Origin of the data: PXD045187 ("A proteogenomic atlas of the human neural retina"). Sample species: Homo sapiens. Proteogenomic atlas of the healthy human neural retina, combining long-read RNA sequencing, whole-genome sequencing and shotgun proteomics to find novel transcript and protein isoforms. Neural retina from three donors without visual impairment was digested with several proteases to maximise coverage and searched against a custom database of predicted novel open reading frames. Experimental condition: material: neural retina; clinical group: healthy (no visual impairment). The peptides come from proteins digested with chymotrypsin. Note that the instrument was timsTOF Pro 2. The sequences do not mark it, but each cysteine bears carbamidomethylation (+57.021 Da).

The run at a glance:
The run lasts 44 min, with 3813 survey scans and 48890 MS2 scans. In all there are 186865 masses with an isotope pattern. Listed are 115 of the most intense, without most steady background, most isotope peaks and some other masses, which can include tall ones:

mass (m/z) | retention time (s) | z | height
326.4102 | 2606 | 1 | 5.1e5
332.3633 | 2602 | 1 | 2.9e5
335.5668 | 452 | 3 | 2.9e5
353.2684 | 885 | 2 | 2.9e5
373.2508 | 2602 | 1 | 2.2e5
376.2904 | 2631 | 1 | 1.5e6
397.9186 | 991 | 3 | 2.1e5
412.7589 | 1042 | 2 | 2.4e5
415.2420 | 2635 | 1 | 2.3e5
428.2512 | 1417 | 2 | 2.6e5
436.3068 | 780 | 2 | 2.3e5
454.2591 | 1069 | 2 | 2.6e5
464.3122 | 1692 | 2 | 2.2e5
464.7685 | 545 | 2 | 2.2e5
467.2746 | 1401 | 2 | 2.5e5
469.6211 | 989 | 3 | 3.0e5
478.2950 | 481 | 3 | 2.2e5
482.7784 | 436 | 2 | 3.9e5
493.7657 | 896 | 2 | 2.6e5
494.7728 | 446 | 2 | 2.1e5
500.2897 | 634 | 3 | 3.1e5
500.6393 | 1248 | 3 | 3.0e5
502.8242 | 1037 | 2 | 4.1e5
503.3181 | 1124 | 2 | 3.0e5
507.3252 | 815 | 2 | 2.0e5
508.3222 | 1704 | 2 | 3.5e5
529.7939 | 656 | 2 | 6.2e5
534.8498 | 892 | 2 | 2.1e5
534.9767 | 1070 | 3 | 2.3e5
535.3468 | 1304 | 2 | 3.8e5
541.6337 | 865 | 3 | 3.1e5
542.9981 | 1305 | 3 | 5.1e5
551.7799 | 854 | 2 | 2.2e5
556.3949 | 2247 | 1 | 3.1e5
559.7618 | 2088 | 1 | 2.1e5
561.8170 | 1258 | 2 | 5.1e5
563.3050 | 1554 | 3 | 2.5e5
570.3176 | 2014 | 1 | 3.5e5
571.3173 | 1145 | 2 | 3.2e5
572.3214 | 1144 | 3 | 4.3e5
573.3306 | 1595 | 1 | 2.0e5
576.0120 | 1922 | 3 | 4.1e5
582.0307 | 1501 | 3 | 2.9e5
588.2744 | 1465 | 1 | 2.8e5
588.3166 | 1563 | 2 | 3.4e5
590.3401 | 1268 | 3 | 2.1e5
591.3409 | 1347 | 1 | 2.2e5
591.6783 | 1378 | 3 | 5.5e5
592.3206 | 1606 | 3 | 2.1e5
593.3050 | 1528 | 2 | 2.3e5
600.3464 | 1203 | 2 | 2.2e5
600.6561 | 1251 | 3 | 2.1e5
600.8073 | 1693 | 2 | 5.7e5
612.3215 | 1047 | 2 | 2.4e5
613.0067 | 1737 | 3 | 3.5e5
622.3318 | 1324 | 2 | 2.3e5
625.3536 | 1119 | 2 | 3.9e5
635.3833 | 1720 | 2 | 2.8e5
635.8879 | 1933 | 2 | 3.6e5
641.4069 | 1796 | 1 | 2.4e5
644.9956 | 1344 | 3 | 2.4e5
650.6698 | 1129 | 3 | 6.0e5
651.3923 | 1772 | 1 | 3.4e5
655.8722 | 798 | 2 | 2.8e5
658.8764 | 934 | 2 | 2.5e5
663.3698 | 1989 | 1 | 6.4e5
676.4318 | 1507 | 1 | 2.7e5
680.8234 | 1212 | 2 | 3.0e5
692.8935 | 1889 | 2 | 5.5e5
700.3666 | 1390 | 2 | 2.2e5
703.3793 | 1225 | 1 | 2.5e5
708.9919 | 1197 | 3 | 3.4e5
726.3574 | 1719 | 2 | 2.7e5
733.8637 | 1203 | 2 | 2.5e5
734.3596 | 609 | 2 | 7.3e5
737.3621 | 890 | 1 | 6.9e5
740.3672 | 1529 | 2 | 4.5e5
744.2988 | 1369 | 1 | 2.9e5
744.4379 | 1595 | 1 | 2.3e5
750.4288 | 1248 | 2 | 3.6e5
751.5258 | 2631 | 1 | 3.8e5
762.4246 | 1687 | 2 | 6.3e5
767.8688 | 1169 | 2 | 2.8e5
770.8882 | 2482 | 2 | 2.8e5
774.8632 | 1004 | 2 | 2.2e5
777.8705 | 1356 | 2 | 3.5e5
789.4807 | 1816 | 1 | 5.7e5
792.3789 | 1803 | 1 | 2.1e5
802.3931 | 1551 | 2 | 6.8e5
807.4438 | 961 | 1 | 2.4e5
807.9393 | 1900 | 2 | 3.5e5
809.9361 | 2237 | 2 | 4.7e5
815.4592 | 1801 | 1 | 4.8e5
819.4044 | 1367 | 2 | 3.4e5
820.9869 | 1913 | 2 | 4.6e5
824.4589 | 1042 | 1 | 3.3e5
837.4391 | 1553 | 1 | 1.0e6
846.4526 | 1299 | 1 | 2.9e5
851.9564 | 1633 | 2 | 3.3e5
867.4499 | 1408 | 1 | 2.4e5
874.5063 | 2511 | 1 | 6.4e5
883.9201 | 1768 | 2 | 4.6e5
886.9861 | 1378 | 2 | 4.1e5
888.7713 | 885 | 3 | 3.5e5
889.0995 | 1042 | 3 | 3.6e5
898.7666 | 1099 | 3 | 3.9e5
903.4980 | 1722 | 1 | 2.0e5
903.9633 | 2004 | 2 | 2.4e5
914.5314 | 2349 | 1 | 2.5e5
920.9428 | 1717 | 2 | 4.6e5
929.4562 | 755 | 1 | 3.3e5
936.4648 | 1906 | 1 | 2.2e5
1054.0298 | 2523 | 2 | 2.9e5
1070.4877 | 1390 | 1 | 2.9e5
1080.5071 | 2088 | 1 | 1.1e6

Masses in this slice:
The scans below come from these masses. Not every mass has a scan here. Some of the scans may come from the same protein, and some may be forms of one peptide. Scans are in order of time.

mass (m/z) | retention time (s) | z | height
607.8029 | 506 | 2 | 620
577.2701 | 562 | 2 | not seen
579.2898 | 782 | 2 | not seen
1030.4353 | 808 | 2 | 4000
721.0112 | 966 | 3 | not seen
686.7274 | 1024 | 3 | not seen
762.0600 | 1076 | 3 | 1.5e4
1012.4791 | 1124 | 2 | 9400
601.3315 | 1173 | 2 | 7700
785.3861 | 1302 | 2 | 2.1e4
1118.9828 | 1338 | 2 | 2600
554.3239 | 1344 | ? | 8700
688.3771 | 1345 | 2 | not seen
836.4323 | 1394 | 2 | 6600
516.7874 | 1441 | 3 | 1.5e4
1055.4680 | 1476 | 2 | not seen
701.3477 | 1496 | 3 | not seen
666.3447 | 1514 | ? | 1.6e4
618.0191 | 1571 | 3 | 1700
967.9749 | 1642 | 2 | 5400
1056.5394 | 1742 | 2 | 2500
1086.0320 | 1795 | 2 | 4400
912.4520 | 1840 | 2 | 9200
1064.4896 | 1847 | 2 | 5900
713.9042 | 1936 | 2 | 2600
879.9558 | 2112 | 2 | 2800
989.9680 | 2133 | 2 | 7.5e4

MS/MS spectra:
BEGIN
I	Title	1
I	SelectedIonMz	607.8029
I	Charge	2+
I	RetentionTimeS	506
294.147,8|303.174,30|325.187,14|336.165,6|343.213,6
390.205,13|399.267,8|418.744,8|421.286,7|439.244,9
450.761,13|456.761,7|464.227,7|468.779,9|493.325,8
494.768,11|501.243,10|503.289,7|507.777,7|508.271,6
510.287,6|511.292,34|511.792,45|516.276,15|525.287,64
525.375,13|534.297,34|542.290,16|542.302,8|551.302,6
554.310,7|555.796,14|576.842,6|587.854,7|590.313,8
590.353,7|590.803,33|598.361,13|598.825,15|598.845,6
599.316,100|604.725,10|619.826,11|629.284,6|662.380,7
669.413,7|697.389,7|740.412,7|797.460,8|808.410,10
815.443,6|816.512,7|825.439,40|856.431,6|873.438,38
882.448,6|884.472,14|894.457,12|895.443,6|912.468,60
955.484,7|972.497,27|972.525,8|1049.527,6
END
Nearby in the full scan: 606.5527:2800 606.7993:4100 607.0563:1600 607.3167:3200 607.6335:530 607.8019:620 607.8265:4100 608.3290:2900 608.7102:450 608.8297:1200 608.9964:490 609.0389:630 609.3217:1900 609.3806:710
Peak assignments: 873.44 -> y7+; 972.50 -> y8+; 825.44 -> b7+; 912.47 -> b8+; 1049.53 -> b9+; 955.48 -> y8-NH3+; 551.30 -> b5-H2O+; 808.41 -> b7-NH3+; 894.46 -> b8-H2O+; 895.44 -> b8-NH3+; 884.47 -> a8+
Candidates:
#1 NQVARQQSHF, probability 0.99
From: Poly(rC)-binding protein 1 (PCBP1, Q15365)

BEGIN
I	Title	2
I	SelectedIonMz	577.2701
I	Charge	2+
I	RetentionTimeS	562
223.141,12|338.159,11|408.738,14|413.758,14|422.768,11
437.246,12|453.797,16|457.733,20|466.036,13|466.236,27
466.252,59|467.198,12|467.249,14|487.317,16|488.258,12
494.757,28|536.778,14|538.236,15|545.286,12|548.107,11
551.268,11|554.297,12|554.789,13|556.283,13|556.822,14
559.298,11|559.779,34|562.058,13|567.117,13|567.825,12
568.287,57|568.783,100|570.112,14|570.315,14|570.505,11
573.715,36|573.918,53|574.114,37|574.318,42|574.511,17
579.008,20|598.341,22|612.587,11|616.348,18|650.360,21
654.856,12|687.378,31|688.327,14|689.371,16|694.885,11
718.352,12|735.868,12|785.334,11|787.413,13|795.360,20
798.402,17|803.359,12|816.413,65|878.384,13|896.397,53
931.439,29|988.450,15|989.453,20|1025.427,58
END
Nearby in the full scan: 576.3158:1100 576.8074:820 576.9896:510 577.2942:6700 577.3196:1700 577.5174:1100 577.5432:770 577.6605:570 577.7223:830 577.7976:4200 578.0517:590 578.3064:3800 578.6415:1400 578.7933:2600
Peak assignments: 467.20 -> y4+; 538.24 -> y5+; 795.36 -> y7+; 896.40 -> y8+; 1025.43 -> y9+; 616.35 -> b5+; 687.38 -> b6+; 816.41 -> b7+; 931.44 -> b8+; 466.24 -> b8++; 988.45 -> b9+; 878.38 -> y8-H2O+; 598.34 -> b5-H2O+; 798.40 -> b7-H2O+; 568.29 -> prec-H2O++; 568.78 -> prec-NH3++
Candidates:
#1 KETKEAEDGF, probability 0.99
From: Protein kinase C and casein kinase substrate in neurons protein 1 (PACSIN1, Q9BY11) (or a close relative)

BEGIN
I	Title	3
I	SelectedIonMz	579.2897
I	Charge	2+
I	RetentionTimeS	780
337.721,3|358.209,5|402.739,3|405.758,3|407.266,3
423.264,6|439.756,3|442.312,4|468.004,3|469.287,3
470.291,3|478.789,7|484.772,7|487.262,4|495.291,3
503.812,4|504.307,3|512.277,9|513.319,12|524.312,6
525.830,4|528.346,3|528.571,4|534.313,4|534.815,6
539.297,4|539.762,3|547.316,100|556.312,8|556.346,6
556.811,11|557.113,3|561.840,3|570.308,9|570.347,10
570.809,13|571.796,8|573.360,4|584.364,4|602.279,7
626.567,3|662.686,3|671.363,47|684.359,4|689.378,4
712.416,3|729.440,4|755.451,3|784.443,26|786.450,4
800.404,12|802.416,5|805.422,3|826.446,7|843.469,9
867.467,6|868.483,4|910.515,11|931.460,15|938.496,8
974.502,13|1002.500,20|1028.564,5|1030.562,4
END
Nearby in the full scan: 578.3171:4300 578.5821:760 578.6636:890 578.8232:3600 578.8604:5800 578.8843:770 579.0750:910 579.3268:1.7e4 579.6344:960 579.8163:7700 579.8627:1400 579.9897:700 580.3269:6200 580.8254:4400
Peak assignments: 602.28 -> y5+; 800.40 -> y7+; 556.31 -> b5+; 671.36 -> b6+; 784.44 -> b7+; 931.46 -> b8+; 1002.50 -> b9+; 938.50 -> y8-H2O+; 539.30 -> b5-NH3+; 867.47 -> b8-CH4SO+; 570.31 -> prec-H2O++; 469.29 -> internal NRVV; 868.48 -> b8-CH4SO+ iso1
Candidates:
#1 SNRVVDLM(+15.99)AH, probability 0.99
From: Glyceraldehyde-3-phosphate dehydrogenase (GAPDH, P04406)

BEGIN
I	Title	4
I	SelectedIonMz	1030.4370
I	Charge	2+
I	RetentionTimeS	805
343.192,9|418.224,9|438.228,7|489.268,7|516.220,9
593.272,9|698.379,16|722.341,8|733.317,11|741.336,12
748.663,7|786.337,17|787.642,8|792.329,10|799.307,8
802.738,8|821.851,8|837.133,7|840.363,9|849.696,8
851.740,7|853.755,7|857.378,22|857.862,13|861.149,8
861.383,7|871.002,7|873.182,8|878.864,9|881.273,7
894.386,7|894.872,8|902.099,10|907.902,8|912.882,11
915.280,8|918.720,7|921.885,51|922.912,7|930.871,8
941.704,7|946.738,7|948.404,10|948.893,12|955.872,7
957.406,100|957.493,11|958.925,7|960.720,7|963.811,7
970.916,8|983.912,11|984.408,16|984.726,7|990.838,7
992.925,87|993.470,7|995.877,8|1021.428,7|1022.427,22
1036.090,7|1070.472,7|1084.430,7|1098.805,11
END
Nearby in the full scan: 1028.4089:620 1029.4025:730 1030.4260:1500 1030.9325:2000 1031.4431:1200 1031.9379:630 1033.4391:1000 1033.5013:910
Peak assignments: 733.32 -> y8+; 861.38 -> y10+; 698.38 -> b6+; 1070.47 -> b9+; 786.34 -> b14++; 821.85 -> b15++; 857.38 -> b16++; 921.89 -> b17++; 957.41 -> b18++; 992.93 -> b19++; 912.88 -> b17-H2O++; 948.40 -> b18-H2O++; 948.89 -> b18-NH3++; 983.91 -> b19-H2O++; 984.41 -> b19-NH3++; 1021.43 -> prec-H2O++
Candidates:
#1 RLQNGEQDEEGADEAAEAAG, probability 0.99
From: Guanylyl cyclase-activating protein 1 (GUCA1A, P43080)

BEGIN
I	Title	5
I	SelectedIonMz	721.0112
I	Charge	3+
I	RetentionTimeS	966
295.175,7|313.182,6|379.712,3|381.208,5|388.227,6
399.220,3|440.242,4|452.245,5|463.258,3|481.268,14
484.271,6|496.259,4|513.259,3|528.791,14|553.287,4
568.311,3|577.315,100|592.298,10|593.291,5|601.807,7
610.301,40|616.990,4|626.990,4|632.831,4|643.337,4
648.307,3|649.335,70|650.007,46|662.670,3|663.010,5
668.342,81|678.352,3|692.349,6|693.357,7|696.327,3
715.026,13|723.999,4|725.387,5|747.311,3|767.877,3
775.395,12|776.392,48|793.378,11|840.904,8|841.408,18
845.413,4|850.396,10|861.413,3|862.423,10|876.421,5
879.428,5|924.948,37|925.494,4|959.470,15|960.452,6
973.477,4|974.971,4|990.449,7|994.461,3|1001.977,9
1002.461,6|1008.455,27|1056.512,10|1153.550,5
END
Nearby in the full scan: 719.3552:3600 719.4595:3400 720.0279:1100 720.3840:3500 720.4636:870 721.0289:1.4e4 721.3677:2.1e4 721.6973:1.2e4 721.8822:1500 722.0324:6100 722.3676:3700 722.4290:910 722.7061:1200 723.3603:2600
Peak assignments: 678.35 -> y6+; 775.40 -> y7+; 862.42 -> y8+; 959.47 -> y9+; 1056.51 -> y10+; 1153.55 -> y11+; 692.35 -> y13++; 776.39 -> y15++; 840.90 -> y16++; 876.42 -> y17++; 924.95 -> y18++; 973.48 -> y19++; 1001.98 -> y20++; 610.30 -> b7+; 879.43 -> b10+; 1008.46 -> b11+; 845.41 -> y8-NH3+; 632.83 -> y12-H2O++; 767.88 -> y15-NH3++; 861.41 -> b10-H2O+; 990.45 -> b11-H2O+; 994.46 -> b21-H2O++; 715.03 -> prec-H2O+++; 593.29 -> internal PATEPP
Candidates:
#1 SAGPPAEPATEPPPSPGHSLQH, probability 0.99
From: Aryl-hydrocarbon-interacting protein-like 1 (AIPL1, Q9NZN9)

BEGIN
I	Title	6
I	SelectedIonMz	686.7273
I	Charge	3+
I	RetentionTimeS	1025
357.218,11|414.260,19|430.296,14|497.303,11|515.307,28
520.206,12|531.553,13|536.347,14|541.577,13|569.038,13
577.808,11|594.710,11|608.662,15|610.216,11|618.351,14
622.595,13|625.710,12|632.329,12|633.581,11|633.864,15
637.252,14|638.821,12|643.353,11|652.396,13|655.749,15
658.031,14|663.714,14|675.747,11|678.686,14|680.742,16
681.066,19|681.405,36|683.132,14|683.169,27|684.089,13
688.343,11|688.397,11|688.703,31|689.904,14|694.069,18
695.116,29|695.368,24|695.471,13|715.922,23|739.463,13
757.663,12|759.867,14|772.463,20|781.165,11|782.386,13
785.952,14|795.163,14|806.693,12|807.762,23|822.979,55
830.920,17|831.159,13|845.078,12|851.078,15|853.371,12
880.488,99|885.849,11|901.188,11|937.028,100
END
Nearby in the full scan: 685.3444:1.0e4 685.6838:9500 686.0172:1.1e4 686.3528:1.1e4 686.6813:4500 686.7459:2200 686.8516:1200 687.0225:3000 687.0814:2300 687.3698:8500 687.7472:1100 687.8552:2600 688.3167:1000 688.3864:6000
Peak assignments: 715.92 -> y12++; 772.46 -> y13++; 822.98 -> y14++; 880.49 -> y15++; 937.03 -> y16++; 515.31 -> b5+; 785.95 -> b14++; 680.74 -> prec-H2O+++; 681.07 -> prec-NH3+++; 357.22 -> internal KID; 681.41 -> prec-NH3+++ iso1
Candidates:
#1 GKIDTIEIITDRQSGKKR, probability 0.85
#2 something else, probability 0.15
From: Heterogeneous nuclear ribonucleoproteins A2/B1 (HNRNPA2B1, P22626)

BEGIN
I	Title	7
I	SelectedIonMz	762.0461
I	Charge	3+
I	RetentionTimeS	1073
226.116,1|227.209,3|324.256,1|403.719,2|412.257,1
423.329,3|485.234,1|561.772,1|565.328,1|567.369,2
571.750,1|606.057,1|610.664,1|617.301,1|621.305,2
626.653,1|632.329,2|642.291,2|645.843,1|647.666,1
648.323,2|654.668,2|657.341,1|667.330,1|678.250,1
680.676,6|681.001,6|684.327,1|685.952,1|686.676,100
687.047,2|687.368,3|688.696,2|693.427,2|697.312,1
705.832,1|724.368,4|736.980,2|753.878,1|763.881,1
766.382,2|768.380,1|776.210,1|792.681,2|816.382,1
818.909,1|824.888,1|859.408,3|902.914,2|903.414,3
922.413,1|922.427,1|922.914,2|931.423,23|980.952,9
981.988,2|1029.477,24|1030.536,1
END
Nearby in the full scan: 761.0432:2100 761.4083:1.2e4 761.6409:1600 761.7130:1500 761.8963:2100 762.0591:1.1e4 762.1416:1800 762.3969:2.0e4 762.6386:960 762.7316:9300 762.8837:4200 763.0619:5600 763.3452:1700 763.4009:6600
Peak assignments: 565.33 -> y4+; 693.43 -> y5+; 766.38 -> y13++; 859.41 -> y15++; 902.91 -> y16++; 931.42 -> y17++; 980.95 -> y18++; 1029.48 -> y19++; 686.68 -> y19+++; 724.37 -> y20+++; 567.37 -> b6+; 922.41 -> y17-H2O++; 922.91 -> y17-NH3++; 903.41 -> y16++ iso1
Candidates:
#1 LLPVGSADDGAHSQNEKLNRY, probability 0.90
From: Cytosolic non-specific dipeptidase (CNDP2, Q96KP4)

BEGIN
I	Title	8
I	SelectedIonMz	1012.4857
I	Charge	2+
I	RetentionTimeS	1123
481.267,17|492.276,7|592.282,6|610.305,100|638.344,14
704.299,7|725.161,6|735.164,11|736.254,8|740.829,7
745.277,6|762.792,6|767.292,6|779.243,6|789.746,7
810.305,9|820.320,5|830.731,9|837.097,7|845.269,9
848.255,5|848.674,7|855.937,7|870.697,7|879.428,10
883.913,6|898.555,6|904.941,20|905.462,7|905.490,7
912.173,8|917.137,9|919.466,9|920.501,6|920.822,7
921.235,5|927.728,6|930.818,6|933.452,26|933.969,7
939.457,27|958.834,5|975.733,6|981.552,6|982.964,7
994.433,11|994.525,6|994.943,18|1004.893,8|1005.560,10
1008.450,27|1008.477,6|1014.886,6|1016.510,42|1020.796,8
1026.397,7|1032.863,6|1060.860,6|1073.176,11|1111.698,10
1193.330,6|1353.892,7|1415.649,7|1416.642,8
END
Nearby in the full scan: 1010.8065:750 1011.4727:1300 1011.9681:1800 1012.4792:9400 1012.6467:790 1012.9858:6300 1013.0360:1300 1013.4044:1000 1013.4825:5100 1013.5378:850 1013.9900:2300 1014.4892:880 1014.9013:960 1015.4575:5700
Compared with scan 5, this peptide measures about 137.05 Da lighter. Recurring here: scan 5's b7+, b10+ and b11+. Shifted by that mass, divided by the ion's charge: that scan's y7+ to 638.34 (y6+ here), y10+ to 919.47 (y9+ here), y11+ to 1016.51 (y10+ here), y19++ to 904.94 (y18++ here), y20++ to 933.45 (y19++ here).
Peak assignments: 638.34 -> y6+; 919.47 -> y9+; 1016.51 -> y10+; 904.94 -> y18++; 933.45 -> y19++; 610.31 -> b7+; 879.43 -> b10+; 1008.45 -> b11+; 939.46 -> b20++; 592.28 -> b7-H2O+; 933.97 -> y19++ iso1
Candidates:
#1 SAGPPAEPATEPPPSPGHSLQ, probability 0.90
From: Aryl-hydrocarbon-interacting protein-like 1 (AIPL1, Q9NZN9)

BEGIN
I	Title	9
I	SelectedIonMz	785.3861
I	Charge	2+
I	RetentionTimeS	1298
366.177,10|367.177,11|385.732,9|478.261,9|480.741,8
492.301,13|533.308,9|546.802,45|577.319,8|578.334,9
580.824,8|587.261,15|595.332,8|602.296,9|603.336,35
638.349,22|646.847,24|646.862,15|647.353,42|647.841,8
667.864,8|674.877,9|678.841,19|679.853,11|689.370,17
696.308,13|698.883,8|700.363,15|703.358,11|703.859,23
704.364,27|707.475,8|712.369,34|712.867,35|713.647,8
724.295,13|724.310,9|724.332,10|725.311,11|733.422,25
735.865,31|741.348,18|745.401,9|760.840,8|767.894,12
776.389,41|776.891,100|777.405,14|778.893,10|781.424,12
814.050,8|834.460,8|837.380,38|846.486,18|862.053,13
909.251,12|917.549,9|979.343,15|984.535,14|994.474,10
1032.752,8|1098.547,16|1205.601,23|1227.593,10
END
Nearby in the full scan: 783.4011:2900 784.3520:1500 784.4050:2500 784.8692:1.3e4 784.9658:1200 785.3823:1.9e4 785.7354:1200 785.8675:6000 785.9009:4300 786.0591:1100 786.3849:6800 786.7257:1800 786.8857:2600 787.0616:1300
Peak assignments: 577.32 -> y5+; 733.42 -> y6+; 846.49 -> y7+; 492.30 -> y8++; 1098.55 -> y9+; 1227.59 -> y10+; 678.84 -> y11++; 735.87 -> y12++; 587.26 -> b5+; 724.30 -> b6+; 837.38 -> b7+; 546.80 -> b9++; 1205.60 -> b10+; 603.34 -> b10++; 646.85 -> b11++; 712.37 -> b12++; 638.35 -> b11-NH3++; 703.36 -> b12-H2O++; 703.86 -> b12-NH3++; 696.31 -> a6+; 776.39 -> prec-H2O++; 776.89 -> prec-NH3++; 366.18 -> internal DHL; 704.36 -> b12-NH3++ iso1; 712.87 -> b12++ iso1; 725.31 -> b6+ iso1; 777.41 -> prec-NH3++ iso1
Candidates:
#1 VNEEDHLRVISMQ, probability 0.99
From: Creatine kinase B-type (CKB, P12277)

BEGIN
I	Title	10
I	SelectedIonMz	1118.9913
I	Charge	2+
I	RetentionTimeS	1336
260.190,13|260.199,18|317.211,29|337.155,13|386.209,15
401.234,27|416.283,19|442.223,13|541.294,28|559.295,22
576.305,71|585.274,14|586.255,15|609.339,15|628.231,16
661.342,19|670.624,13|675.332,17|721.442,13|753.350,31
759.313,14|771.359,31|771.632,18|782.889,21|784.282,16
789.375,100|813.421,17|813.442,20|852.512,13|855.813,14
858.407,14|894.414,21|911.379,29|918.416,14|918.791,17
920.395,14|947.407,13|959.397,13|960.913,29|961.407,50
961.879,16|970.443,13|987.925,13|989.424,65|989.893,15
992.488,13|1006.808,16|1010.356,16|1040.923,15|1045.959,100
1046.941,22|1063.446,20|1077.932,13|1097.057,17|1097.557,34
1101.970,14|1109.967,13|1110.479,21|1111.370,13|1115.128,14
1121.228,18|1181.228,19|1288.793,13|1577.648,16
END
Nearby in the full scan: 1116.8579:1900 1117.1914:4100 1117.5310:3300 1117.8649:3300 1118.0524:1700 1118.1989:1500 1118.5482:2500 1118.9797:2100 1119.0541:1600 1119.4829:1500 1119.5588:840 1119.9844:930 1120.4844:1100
Peak assignments: 1063.45 -> y9+; 1577.65 -> y13+; 789.38 -> b8+; 911.38 -> b16++; 960.91 -> b17++; 989.42 -> b18++; 1045.96 -> b19++; 959.40 -> y17-H2O++; 771.36 -> b8-H2O+; 1109.97 -> prec-H2O++; 1110.48 -> prec-NH3++; 961.41 -> b17++ iso1
Candidates:
#1 SDVVSATEPCKPCTECVGLQ, probability 0.65
#2 something else, probability 0.35
From: Tumor necrosis factor receptor superfamily member 16 (NGFR, P08138), if the peptide is right

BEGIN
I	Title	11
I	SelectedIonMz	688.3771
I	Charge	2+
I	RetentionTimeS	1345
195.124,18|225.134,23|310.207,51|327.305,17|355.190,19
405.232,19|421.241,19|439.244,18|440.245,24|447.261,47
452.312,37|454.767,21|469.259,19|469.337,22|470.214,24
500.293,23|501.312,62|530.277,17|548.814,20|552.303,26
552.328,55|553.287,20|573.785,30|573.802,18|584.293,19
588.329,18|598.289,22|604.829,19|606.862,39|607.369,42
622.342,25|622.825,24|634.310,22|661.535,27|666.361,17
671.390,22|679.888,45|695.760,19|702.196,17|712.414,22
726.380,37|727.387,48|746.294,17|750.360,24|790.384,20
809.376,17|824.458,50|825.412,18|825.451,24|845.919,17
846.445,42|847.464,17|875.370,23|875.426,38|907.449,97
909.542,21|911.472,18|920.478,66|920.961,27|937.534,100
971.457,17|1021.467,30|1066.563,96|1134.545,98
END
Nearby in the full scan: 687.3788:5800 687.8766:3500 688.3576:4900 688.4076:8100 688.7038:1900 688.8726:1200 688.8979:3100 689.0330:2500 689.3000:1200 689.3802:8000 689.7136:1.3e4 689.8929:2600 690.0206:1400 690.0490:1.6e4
Peak assignments: 552.30 -> y4+; 907.45 -> y7+; 1021.47 -> y8+; 1134.55 -> y9+; 824.46 -> b7+; 937.53 -> b8+; 469.26 -> b8++; 1066.56 -> b9+; 920.48 -> b8-NH3+; 909.54 -> a8+; 679.89 -> prec-NH3++; 825.45 -> b7+ iso1
Candidates:
#1 KILNPEEIEKY, probability 0.99
From: Proteasome subunit alpha type-7 (PSMA7, O14818)

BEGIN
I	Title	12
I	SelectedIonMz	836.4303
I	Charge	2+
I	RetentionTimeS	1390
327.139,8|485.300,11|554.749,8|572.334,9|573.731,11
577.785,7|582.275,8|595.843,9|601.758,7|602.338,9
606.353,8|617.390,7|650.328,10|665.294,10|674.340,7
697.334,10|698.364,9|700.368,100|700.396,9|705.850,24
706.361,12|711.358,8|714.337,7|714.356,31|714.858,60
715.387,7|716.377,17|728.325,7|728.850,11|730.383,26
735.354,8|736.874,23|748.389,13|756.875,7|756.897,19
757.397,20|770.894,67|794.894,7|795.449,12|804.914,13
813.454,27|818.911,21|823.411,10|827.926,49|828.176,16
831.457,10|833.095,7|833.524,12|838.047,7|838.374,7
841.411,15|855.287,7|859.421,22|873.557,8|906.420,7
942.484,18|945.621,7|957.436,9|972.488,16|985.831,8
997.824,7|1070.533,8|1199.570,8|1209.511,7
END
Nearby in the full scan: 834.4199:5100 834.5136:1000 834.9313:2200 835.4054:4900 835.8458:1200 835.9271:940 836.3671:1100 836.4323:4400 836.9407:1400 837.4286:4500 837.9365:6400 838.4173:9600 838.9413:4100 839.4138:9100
Peak assignments: 602.34 -> y5+; 730.38 -> y6+; 859.42 -> y7+; 972.49 -> y8+; 715.39 -> y12++; 700.37 -> b6+; 813.45 -> b7+; 942.48 -> b8+; 1070.53 -> b9+; 1199.57 -> b10+; 714.34 -> b12++; 770.89 -> b13++; 841.41 -> y7-H2O+; 706.36 -> y12-H2O++; 795.45 -> b7-H2O+; 705.85 -> b12-NH3++; 827.93 -> prec-NH3++
Candidates:
#1 IEKNSQLEQENNLL, probability 0.99
From: TSC22 domain family protein 1 (TSC22D1, Q15714)

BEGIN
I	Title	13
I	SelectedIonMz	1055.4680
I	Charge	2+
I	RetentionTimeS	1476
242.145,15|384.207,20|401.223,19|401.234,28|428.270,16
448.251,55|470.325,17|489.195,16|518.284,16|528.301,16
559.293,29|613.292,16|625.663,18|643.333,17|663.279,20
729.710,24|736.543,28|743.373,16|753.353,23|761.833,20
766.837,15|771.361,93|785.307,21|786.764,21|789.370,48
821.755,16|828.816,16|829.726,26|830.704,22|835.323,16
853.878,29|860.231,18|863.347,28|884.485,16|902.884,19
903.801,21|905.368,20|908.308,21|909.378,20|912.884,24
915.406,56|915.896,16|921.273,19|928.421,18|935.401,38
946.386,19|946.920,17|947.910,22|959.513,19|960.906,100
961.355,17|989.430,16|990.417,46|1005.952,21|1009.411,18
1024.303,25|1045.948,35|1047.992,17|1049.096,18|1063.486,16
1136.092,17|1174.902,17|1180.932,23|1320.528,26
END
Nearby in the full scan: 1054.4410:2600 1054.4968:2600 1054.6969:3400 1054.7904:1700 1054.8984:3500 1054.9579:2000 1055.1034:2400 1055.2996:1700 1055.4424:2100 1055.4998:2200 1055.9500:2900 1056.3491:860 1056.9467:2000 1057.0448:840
Peak assignments: 935.40 -> y8+; 1063.49 -> y9+; 1320.53 -> y11+; 559.29 -> b6+; 789.37 -> b8+; 766.84 -> b14++; 960.91 -> b17++; 989.43 -> b18++; 771.36 -> b8-H2O+; 902.88 -> b16-NH3++; 1045.95 -> prec-H2O++
Candidates:
#1 SDVVSATEPCKPCTECVGL as its M+1 isotope, probability 0.80
#2 something else, probability 0.20
From: Tumor necrosis factor receptor superfamily member 16 (NGFR, P08138), if the peptide is right

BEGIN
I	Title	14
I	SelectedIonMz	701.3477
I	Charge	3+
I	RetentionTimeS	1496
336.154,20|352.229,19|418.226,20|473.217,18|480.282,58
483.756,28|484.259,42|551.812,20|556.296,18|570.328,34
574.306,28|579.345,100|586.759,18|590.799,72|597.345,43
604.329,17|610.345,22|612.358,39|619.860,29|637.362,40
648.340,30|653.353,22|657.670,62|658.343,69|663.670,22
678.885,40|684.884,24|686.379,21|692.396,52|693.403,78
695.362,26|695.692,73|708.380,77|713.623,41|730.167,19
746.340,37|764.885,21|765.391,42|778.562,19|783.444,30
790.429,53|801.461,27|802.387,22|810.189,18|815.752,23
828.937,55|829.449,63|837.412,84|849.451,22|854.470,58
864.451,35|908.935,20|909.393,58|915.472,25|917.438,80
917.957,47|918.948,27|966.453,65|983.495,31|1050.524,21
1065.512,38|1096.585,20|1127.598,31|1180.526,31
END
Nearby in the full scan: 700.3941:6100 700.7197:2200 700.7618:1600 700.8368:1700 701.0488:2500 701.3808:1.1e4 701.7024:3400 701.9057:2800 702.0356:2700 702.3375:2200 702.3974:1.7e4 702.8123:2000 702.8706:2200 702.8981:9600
Peak assignments: 783.44 -> y6+; 854.47 -> y7+; 983.50 -> y8+; 1096.59 -> y9+; 597.35 -> y10++; 678.89 -> y11++; 764.89 -> y13++; 828.94 -> y14++; 864.45 -> y15++; 746.34 -> b8+; 909.39 -> b9+; 917.44 -> b17++; 837.41 -> y7-NH3+; 966.45 -> y8-NH3+; 483.76 -> y8-NH3++; 908.94 -> b17-NH3++; 695.36 -> prec-H2O+++; 695.69 -> prec-NH3+++; 829.45 -> y14++ iso1
Candidates:
#1 SGETAKGDYPLEAVRMQHL, probability 0.99
From: Pyruvate kinase PKM (PKM, P14618)

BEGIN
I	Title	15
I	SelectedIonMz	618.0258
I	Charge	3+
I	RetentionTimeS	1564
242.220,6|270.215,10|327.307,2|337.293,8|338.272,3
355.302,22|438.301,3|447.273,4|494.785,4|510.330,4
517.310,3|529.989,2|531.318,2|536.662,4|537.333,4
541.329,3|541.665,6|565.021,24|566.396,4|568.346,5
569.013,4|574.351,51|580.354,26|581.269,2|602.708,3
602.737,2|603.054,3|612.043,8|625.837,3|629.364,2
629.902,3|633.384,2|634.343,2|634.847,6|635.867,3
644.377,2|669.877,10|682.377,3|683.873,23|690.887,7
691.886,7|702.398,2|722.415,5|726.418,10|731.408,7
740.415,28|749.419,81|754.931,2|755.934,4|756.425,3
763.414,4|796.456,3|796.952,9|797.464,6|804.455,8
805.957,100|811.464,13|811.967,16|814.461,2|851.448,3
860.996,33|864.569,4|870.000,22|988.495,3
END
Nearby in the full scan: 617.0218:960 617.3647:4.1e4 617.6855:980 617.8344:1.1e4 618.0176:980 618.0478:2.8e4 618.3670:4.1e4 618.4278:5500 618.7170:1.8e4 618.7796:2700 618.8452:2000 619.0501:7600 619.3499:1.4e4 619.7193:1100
Peak assignments: 722.42 -> y6+; 851.45 -> y7+; 988.50 -> y8+; 749.42 -> y13++; 805.96 -> y14++; 870.00 -> y15++; 864.57 -> b8+; 629.90 -> b11++; 811.46 -> b14++; 861.00 -> b15++; 634.85 -> y11-H2O++; 691.89 -> y12-H2O++; 740.42 -> y13-H2O++; 796.95 -> y14-H2O++; 612.04 -> prec-H2O+++; 797.46 -> y14-H2O++ iso1; 811.97 -> b14++ iso1
Candidates:
#1 IKLPNLGKHEKFSEVL, probability 0.99
From: Creatine kinase B-type (CKB, P12277)

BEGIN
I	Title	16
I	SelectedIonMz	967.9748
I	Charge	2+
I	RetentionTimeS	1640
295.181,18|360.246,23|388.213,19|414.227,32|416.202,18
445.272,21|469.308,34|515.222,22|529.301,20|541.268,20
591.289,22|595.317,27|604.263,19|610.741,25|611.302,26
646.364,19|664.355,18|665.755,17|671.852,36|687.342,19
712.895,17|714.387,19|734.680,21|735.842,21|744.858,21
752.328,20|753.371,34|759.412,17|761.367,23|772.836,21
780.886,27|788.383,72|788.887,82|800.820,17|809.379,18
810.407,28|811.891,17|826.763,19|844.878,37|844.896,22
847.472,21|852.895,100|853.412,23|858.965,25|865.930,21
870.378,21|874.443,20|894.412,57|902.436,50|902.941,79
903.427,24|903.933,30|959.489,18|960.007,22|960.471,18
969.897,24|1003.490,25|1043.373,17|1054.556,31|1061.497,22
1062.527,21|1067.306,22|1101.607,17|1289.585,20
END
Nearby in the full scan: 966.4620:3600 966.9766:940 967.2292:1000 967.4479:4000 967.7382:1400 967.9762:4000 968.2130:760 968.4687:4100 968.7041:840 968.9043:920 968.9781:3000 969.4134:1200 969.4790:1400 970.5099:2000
Peak assignments: 646.36 -> y6+; 1061.50 -> y10+; 903.43 -> y16++; 761.37 -> b6+; 874.44 -> b7+; 1003.49 -> b8+; 1289.59 -> b11+; 788.38 -> b14++; 852.90 -> b15++; 902.44 -> b16++; 687.34 -> b12-NH3++; 959.49 -> prec-NH3++; 788.89 -> b14++ iso1; 902.94 -> b16++ iso1; 903.93 -> y16++ iso1
Candidates:
#1 EFQREAIENATTNAEVL, probability 0.85
#2 something else, probability 0.15
From: Charged multivesicular body protein 4a (CHMP4A, Q9BY43)

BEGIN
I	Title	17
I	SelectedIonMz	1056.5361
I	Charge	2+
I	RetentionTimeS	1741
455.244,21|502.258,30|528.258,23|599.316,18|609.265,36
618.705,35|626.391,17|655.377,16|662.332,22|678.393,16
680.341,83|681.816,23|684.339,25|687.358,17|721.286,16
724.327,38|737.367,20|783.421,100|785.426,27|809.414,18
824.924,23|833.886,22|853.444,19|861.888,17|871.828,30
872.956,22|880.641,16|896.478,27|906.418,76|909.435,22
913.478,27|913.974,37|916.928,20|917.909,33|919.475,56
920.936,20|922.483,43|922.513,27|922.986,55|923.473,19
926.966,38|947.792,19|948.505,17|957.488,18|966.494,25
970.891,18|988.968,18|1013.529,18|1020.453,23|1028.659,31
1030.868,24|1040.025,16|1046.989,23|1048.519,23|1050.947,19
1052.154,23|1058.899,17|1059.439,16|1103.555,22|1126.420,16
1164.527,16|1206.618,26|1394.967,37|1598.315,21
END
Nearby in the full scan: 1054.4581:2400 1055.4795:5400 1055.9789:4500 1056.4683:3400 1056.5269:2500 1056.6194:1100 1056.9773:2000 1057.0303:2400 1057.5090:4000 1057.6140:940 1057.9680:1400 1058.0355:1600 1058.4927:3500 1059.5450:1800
Peak assignments: 680.34 -> y6+; 906.42 -> y8+; 1020.45 -> y9+; 655.38 -> b6+; 783.42 -> b7+; 1206.62 -> b11+; 872.96 -> b16++; 922.48 -> b17++; 662.33 -> y6-H2O+; 913.48 -> b17-H2O++; 913.97 -> b17-NH3++; 957.49 -> b18-NH3++; 922.99 -> b17++ iso1; 923.47 -> b17++ iso2
Candidates:
#1 RNGDIVQPVLNPEPNTVSY, probability 0.90
From: Putative cytosolic acyl coenzyme A thioester hydrolase-like (ACOT7L, Q6ZUV0) (or a close relative)

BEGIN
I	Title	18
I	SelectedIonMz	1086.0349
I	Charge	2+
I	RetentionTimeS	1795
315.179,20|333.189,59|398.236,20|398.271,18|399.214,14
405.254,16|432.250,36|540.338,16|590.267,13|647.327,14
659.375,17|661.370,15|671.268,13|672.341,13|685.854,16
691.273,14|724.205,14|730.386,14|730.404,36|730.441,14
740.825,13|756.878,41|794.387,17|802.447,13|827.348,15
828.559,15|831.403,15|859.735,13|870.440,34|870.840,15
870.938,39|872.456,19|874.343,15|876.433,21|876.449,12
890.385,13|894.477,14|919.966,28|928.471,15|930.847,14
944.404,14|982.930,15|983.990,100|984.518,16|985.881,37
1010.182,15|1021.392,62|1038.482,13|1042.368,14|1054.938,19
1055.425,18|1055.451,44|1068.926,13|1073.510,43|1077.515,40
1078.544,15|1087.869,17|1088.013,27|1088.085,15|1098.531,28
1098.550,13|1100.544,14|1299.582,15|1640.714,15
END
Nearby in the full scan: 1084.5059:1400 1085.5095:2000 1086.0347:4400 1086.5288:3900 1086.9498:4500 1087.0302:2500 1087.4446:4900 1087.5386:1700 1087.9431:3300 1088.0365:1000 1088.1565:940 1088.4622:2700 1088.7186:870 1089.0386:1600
Peak assignments: 659.38 -> y5+; 730.39 -> y6+; 872.46 -> y8+; 1098.55 -> y10+; 672.34 -> b6+; 1073.51 -> b10+; 1299.58 -> b12+; 685.85 -> b13++; 756.88 -> b15++; 870.44 -> b17++; 919.97 -> b18++; 983.99 -> b19++; 1077.52 -> prec-NH3++; 398.24 -> internal AQVV; 870.94 -> b17++ iso1
Candidates:
#1 VSNEELRGSTPEAAAQVVQW, probability 0.90
From: Elongation factor 1-gamma (EEF1G, P26641)

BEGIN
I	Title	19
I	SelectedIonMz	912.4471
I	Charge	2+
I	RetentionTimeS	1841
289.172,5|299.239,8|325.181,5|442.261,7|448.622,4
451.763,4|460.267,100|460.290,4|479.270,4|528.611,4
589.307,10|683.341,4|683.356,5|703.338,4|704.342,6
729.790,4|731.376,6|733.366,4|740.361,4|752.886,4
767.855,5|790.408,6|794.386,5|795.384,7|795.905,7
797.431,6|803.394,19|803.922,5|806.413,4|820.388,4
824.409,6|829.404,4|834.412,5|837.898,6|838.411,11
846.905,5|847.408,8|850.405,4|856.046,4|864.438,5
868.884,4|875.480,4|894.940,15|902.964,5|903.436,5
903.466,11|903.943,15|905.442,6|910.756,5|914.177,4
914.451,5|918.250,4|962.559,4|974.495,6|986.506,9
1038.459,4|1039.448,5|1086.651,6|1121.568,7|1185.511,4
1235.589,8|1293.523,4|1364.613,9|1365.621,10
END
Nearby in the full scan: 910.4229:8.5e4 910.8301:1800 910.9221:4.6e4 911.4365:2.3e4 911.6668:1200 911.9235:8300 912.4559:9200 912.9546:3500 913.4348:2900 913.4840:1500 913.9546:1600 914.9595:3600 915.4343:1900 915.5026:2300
Peak assignments: 589.31 -> y6+; 703.34 -> y7+; 850.41 -> y8+; 834.41 -> y17++; 790.41 -> b9+; 903.47 -> b10+; 974.50 -> b11+; 1121.57 -> b12+; 1235.59 -> b13+; 1364.61 -> b14+; 731.38 -> b15++; 803.39 -> b17++; 846.91 -> b18++; 740.36 -> y15-H2O++; 794.39 -> b17-H2O++; 837.90 -> b18-H2O++; 838.41 -> b18-NH3++; 875.48 -> a10+; 903.44 -> prec-H2O++; 903.94 -> prec-NH3++; 847.41 -> b18++ iso1; 1365.62 -> b14+ iso1
Candidates:
#1 VGGIGPDGHIAFNEPGSSL, probability 0.99
From: Glucosamine-6-phosphate deaminase 1 (GNPDA1, P46926) (or a close relative)

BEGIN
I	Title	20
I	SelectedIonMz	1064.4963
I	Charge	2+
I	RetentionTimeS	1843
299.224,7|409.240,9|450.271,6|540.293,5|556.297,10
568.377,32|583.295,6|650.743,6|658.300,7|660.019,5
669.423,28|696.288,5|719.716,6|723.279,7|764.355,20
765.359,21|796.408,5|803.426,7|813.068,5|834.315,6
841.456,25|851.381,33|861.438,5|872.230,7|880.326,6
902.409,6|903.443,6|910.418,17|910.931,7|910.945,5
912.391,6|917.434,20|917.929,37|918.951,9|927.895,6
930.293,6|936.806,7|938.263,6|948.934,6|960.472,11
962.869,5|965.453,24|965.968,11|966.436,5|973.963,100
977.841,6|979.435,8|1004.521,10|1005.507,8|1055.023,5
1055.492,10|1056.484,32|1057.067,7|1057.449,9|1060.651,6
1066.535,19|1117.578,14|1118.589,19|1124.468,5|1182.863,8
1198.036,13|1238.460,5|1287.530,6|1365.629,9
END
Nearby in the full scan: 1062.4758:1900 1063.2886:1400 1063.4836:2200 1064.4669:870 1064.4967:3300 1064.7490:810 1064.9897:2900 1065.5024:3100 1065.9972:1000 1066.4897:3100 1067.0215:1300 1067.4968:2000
Peak assignments: 764.36 -> y6+; 851.38 -> y7+; 1124.47 -> y9+; 1287.53 -> y10+; 979.44 -> y16++; 568.38 -> b5+; 669.42 -> b6+; 841.46 -> b8+; 1004.52 -> b9+; 1117.58 -> b10+; 917.43 -> b16++; 973.96 -> b17++; 965.45 -> b17-NH3++; 1055.49 -> prec-H2O++; 917.93 -> b16++ iso1; 965.97 -> b17-NH3++ iso1; 1118.59 -> b10+ iso1
Candidates:
#1 GLQRITGDYLCSPEENIY, probability 0.99
From: Protein unc-119 homolog A (UNC119, Q13432)

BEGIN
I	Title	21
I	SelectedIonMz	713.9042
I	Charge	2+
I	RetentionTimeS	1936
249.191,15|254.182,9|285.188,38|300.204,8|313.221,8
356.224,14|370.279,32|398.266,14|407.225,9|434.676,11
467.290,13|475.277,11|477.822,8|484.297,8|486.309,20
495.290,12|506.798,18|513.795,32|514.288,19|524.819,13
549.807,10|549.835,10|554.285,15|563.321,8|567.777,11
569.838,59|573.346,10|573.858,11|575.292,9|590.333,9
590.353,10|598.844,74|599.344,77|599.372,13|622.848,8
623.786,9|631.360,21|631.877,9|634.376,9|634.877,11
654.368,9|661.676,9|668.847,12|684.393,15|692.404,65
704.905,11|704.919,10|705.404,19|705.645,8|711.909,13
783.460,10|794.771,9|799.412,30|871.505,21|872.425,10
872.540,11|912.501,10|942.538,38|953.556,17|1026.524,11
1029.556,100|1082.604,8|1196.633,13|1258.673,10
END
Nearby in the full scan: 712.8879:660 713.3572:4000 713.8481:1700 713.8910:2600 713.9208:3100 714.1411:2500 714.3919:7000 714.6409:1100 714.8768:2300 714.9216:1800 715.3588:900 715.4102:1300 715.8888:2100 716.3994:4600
Peak assignments: 871.51 -> y8+; 942.54 -> y9+; 1029.56 -> y10+; 783.46 -> b8+; 953.56 -> b10+; 1196.63 -> b12+; 598.84 -> b12++; 563.32 -> y11-NH3++; 704.91 -> prec-H2O++; 705.40 -> prec-NH3++; 599.34 -> b12++ iso1
Candidates:
#1 AVNISAARGLQDVL, probability 0.80
#2 something else, probability 0.20
From: T-complex protein 1 subunit zeta (CCT6A, P40227), if the peptide is right

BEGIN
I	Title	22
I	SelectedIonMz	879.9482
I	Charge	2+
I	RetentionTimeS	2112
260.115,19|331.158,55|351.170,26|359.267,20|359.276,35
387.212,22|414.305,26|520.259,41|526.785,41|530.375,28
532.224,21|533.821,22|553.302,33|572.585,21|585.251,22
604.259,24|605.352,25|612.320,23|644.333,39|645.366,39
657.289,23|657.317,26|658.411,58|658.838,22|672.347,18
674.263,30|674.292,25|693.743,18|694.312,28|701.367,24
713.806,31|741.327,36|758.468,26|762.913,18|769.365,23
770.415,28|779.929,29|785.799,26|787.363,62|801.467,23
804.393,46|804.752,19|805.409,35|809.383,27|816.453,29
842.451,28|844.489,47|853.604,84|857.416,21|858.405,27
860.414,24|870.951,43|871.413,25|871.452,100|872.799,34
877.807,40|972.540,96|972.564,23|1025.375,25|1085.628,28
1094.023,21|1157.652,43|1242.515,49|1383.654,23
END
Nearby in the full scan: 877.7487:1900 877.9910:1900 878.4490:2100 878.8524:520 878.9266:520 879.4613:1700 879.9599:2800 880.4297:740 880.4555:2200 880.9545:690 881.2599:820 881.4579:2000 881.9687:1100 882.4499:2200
Peak assignments: 658.41 -> y6+; 844.49 -> y8+; 972.54 -> y10+; 1085.63 -> y11+; 674.26 -> b9+; 787.36 -> b10+; 858.41 -> b11+; 770.42 -> y18-NH3++; 769.37 -> b10-H2O+; 805.41 -> b19-H2O++; 870.95 -> prec-H2O++; 871.45 -> prec-NH3++
Candidates:
#1 DSGAGGGTAIAGSVEAVARL, probability 0.90
From: Phospholysine phosphohistidine inorganic pyrophosphate phosphatase (LHPP, Q9H008)

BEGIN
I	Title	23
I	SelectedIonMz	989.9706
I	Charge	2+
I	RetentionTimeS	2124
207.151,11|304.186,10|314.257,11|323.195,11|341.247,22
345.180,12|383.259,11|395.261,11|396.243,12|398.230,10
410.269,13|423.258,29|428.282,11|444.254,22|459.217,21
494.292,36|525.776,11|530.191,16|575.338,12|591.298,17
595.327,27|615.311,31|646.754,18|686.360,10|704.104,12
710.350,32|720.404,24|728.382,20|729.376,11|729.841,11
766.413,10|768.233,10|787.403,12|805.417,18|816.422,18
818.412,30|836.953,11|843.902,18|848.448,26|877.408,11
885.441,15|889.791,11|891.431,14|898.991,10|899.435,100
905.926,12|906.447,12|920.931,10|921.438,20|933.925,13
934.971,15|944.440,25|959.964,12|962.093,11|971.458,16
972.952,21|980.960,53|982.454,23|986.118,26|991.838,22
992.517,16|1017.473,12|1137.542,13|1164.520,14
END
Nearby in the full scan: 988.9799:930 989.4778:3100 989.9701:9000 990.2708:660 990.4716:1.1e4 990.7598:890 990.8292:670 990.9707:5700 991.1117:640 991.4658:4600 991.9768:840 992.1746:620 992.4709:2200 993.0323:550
Peak assignments: 615.31 -> y4+; 728.38 -> y5+; 944.44 -> y7+; 575.34 -> b6+; 805.42 -> b8+; 906.45 -> b9+; 1164.52 -> b11+; 899.44 -> b16++; 323.20 -> b4-H2O+; 686.36 -> b7-H2O+; 787.40 -> b8-H2O+; 1017.47 -> b10-H2O+; 980.96 -> prec-H2O++; 459.22 -> internal EESL; 729.38 -> y5+ iso1
Candidates:
#1 IGGLSFETTEESLRNYY, probability 0.99
From: Heterogeneous nuclear ribonucleoproteins A2/B1 (HNRNPA2B1, P22626)

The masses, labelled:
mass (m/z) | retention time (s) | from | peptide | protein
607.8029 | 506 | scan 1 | NQVARQQSHF | PCBP1
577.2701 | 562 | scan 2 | KETKEAEDGF | PACSIN1 (or a close relative)
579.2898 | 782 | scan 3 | SNRVVDLM(+15.99)AH | GAPDH
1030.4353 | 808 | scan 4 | RLQNGEQDEEGADEAAEAAG | GUCA1A
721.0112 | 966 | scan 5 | SAGPPAEPATEPPPSPGHSLQH | AIPL1
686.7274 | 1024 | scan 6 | GKIDTIEIITDRQSGKKR | HNRNPA2B1
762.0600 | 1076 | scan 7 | LLPVGSADDGAHSQNEKLNRY | CNDP2
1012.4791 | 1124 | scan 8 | SAGPPAEPATEPPPSPGHSLQ | AIPL1
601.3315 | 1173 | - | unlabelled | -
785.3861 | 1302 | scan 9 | VNEEDHLRVISMQ | CKB
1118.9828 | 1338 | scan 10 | SDVVSATEPCKPCTECVGLQ (uncertain) | NGFR, if the peptide is right
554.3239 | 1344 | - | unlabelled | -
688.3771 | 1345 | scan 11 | KILNPEEIEKY | PSMA7
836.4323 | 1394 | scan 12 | IEKNSQLEQENNLL | TSC22D1
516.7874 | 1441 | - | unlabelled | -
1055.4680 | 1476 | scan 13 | SDVVSATEPCKPCTECVGL as its M+1 isotope (uncertain) | NGFR, if the peptide is right
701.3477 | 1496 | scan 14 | SGETAKGDYPLEAVRMQHL | PKM
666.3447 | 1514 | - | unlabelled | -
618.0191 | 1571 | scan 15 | IKLPNLGKHEKFSEVL | CKB
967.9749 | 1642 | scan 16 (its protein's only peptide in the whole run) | EFQREAIENATTNAEVL | CHMP4A (rests on one peptide)
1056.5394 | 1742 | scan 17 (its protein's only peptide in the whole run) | RNGDIVQPVLNPEPNTVSY | ACOT7L (or a close relative) (rests on one peptide)
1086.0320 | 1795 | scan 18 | VSNEELRGSTPEAAAQVVQW | EEF1G
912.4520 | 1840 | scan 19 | VGGIGPDGHIAFNEPGSSL | GNPDA1 (or a close relative)
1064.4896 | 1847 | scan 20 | GLQRITGDYLCSPEENIY | UNC119
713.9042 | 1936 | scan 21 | AVNISAARGLQDVL (uncertain) | CCT6A, if the peptide is right
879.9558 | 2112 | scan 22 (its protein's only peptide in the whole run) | DSGAGGGTAIAGSVEAVARL | LHPP (rests on one peptide)
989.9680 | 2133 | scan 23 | IGGLSFETTEESLRNYY | HNRNPA2B1

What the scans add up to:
- Scans 5 and 8: 2 peptides of Aryl-hydrocarbon-interacting protein-like 1 (AIPL1, Q9NZN9). These scans cover residues 363-384 of its 384 residues.
- Scans 6 and 23: 2 peptides of Heterogeneous nuclear ribonucleoproteins A2/B1 (HNRNPA2B1, P22626). These scans cover residues 25-41 and 136-153 of its 353 residues.
- Scans 9 and 15: 2 peptides of Creatine kinase B-type (CKB, P12277). These scans cover residues 229-241 and 297-312 of its 381 residues.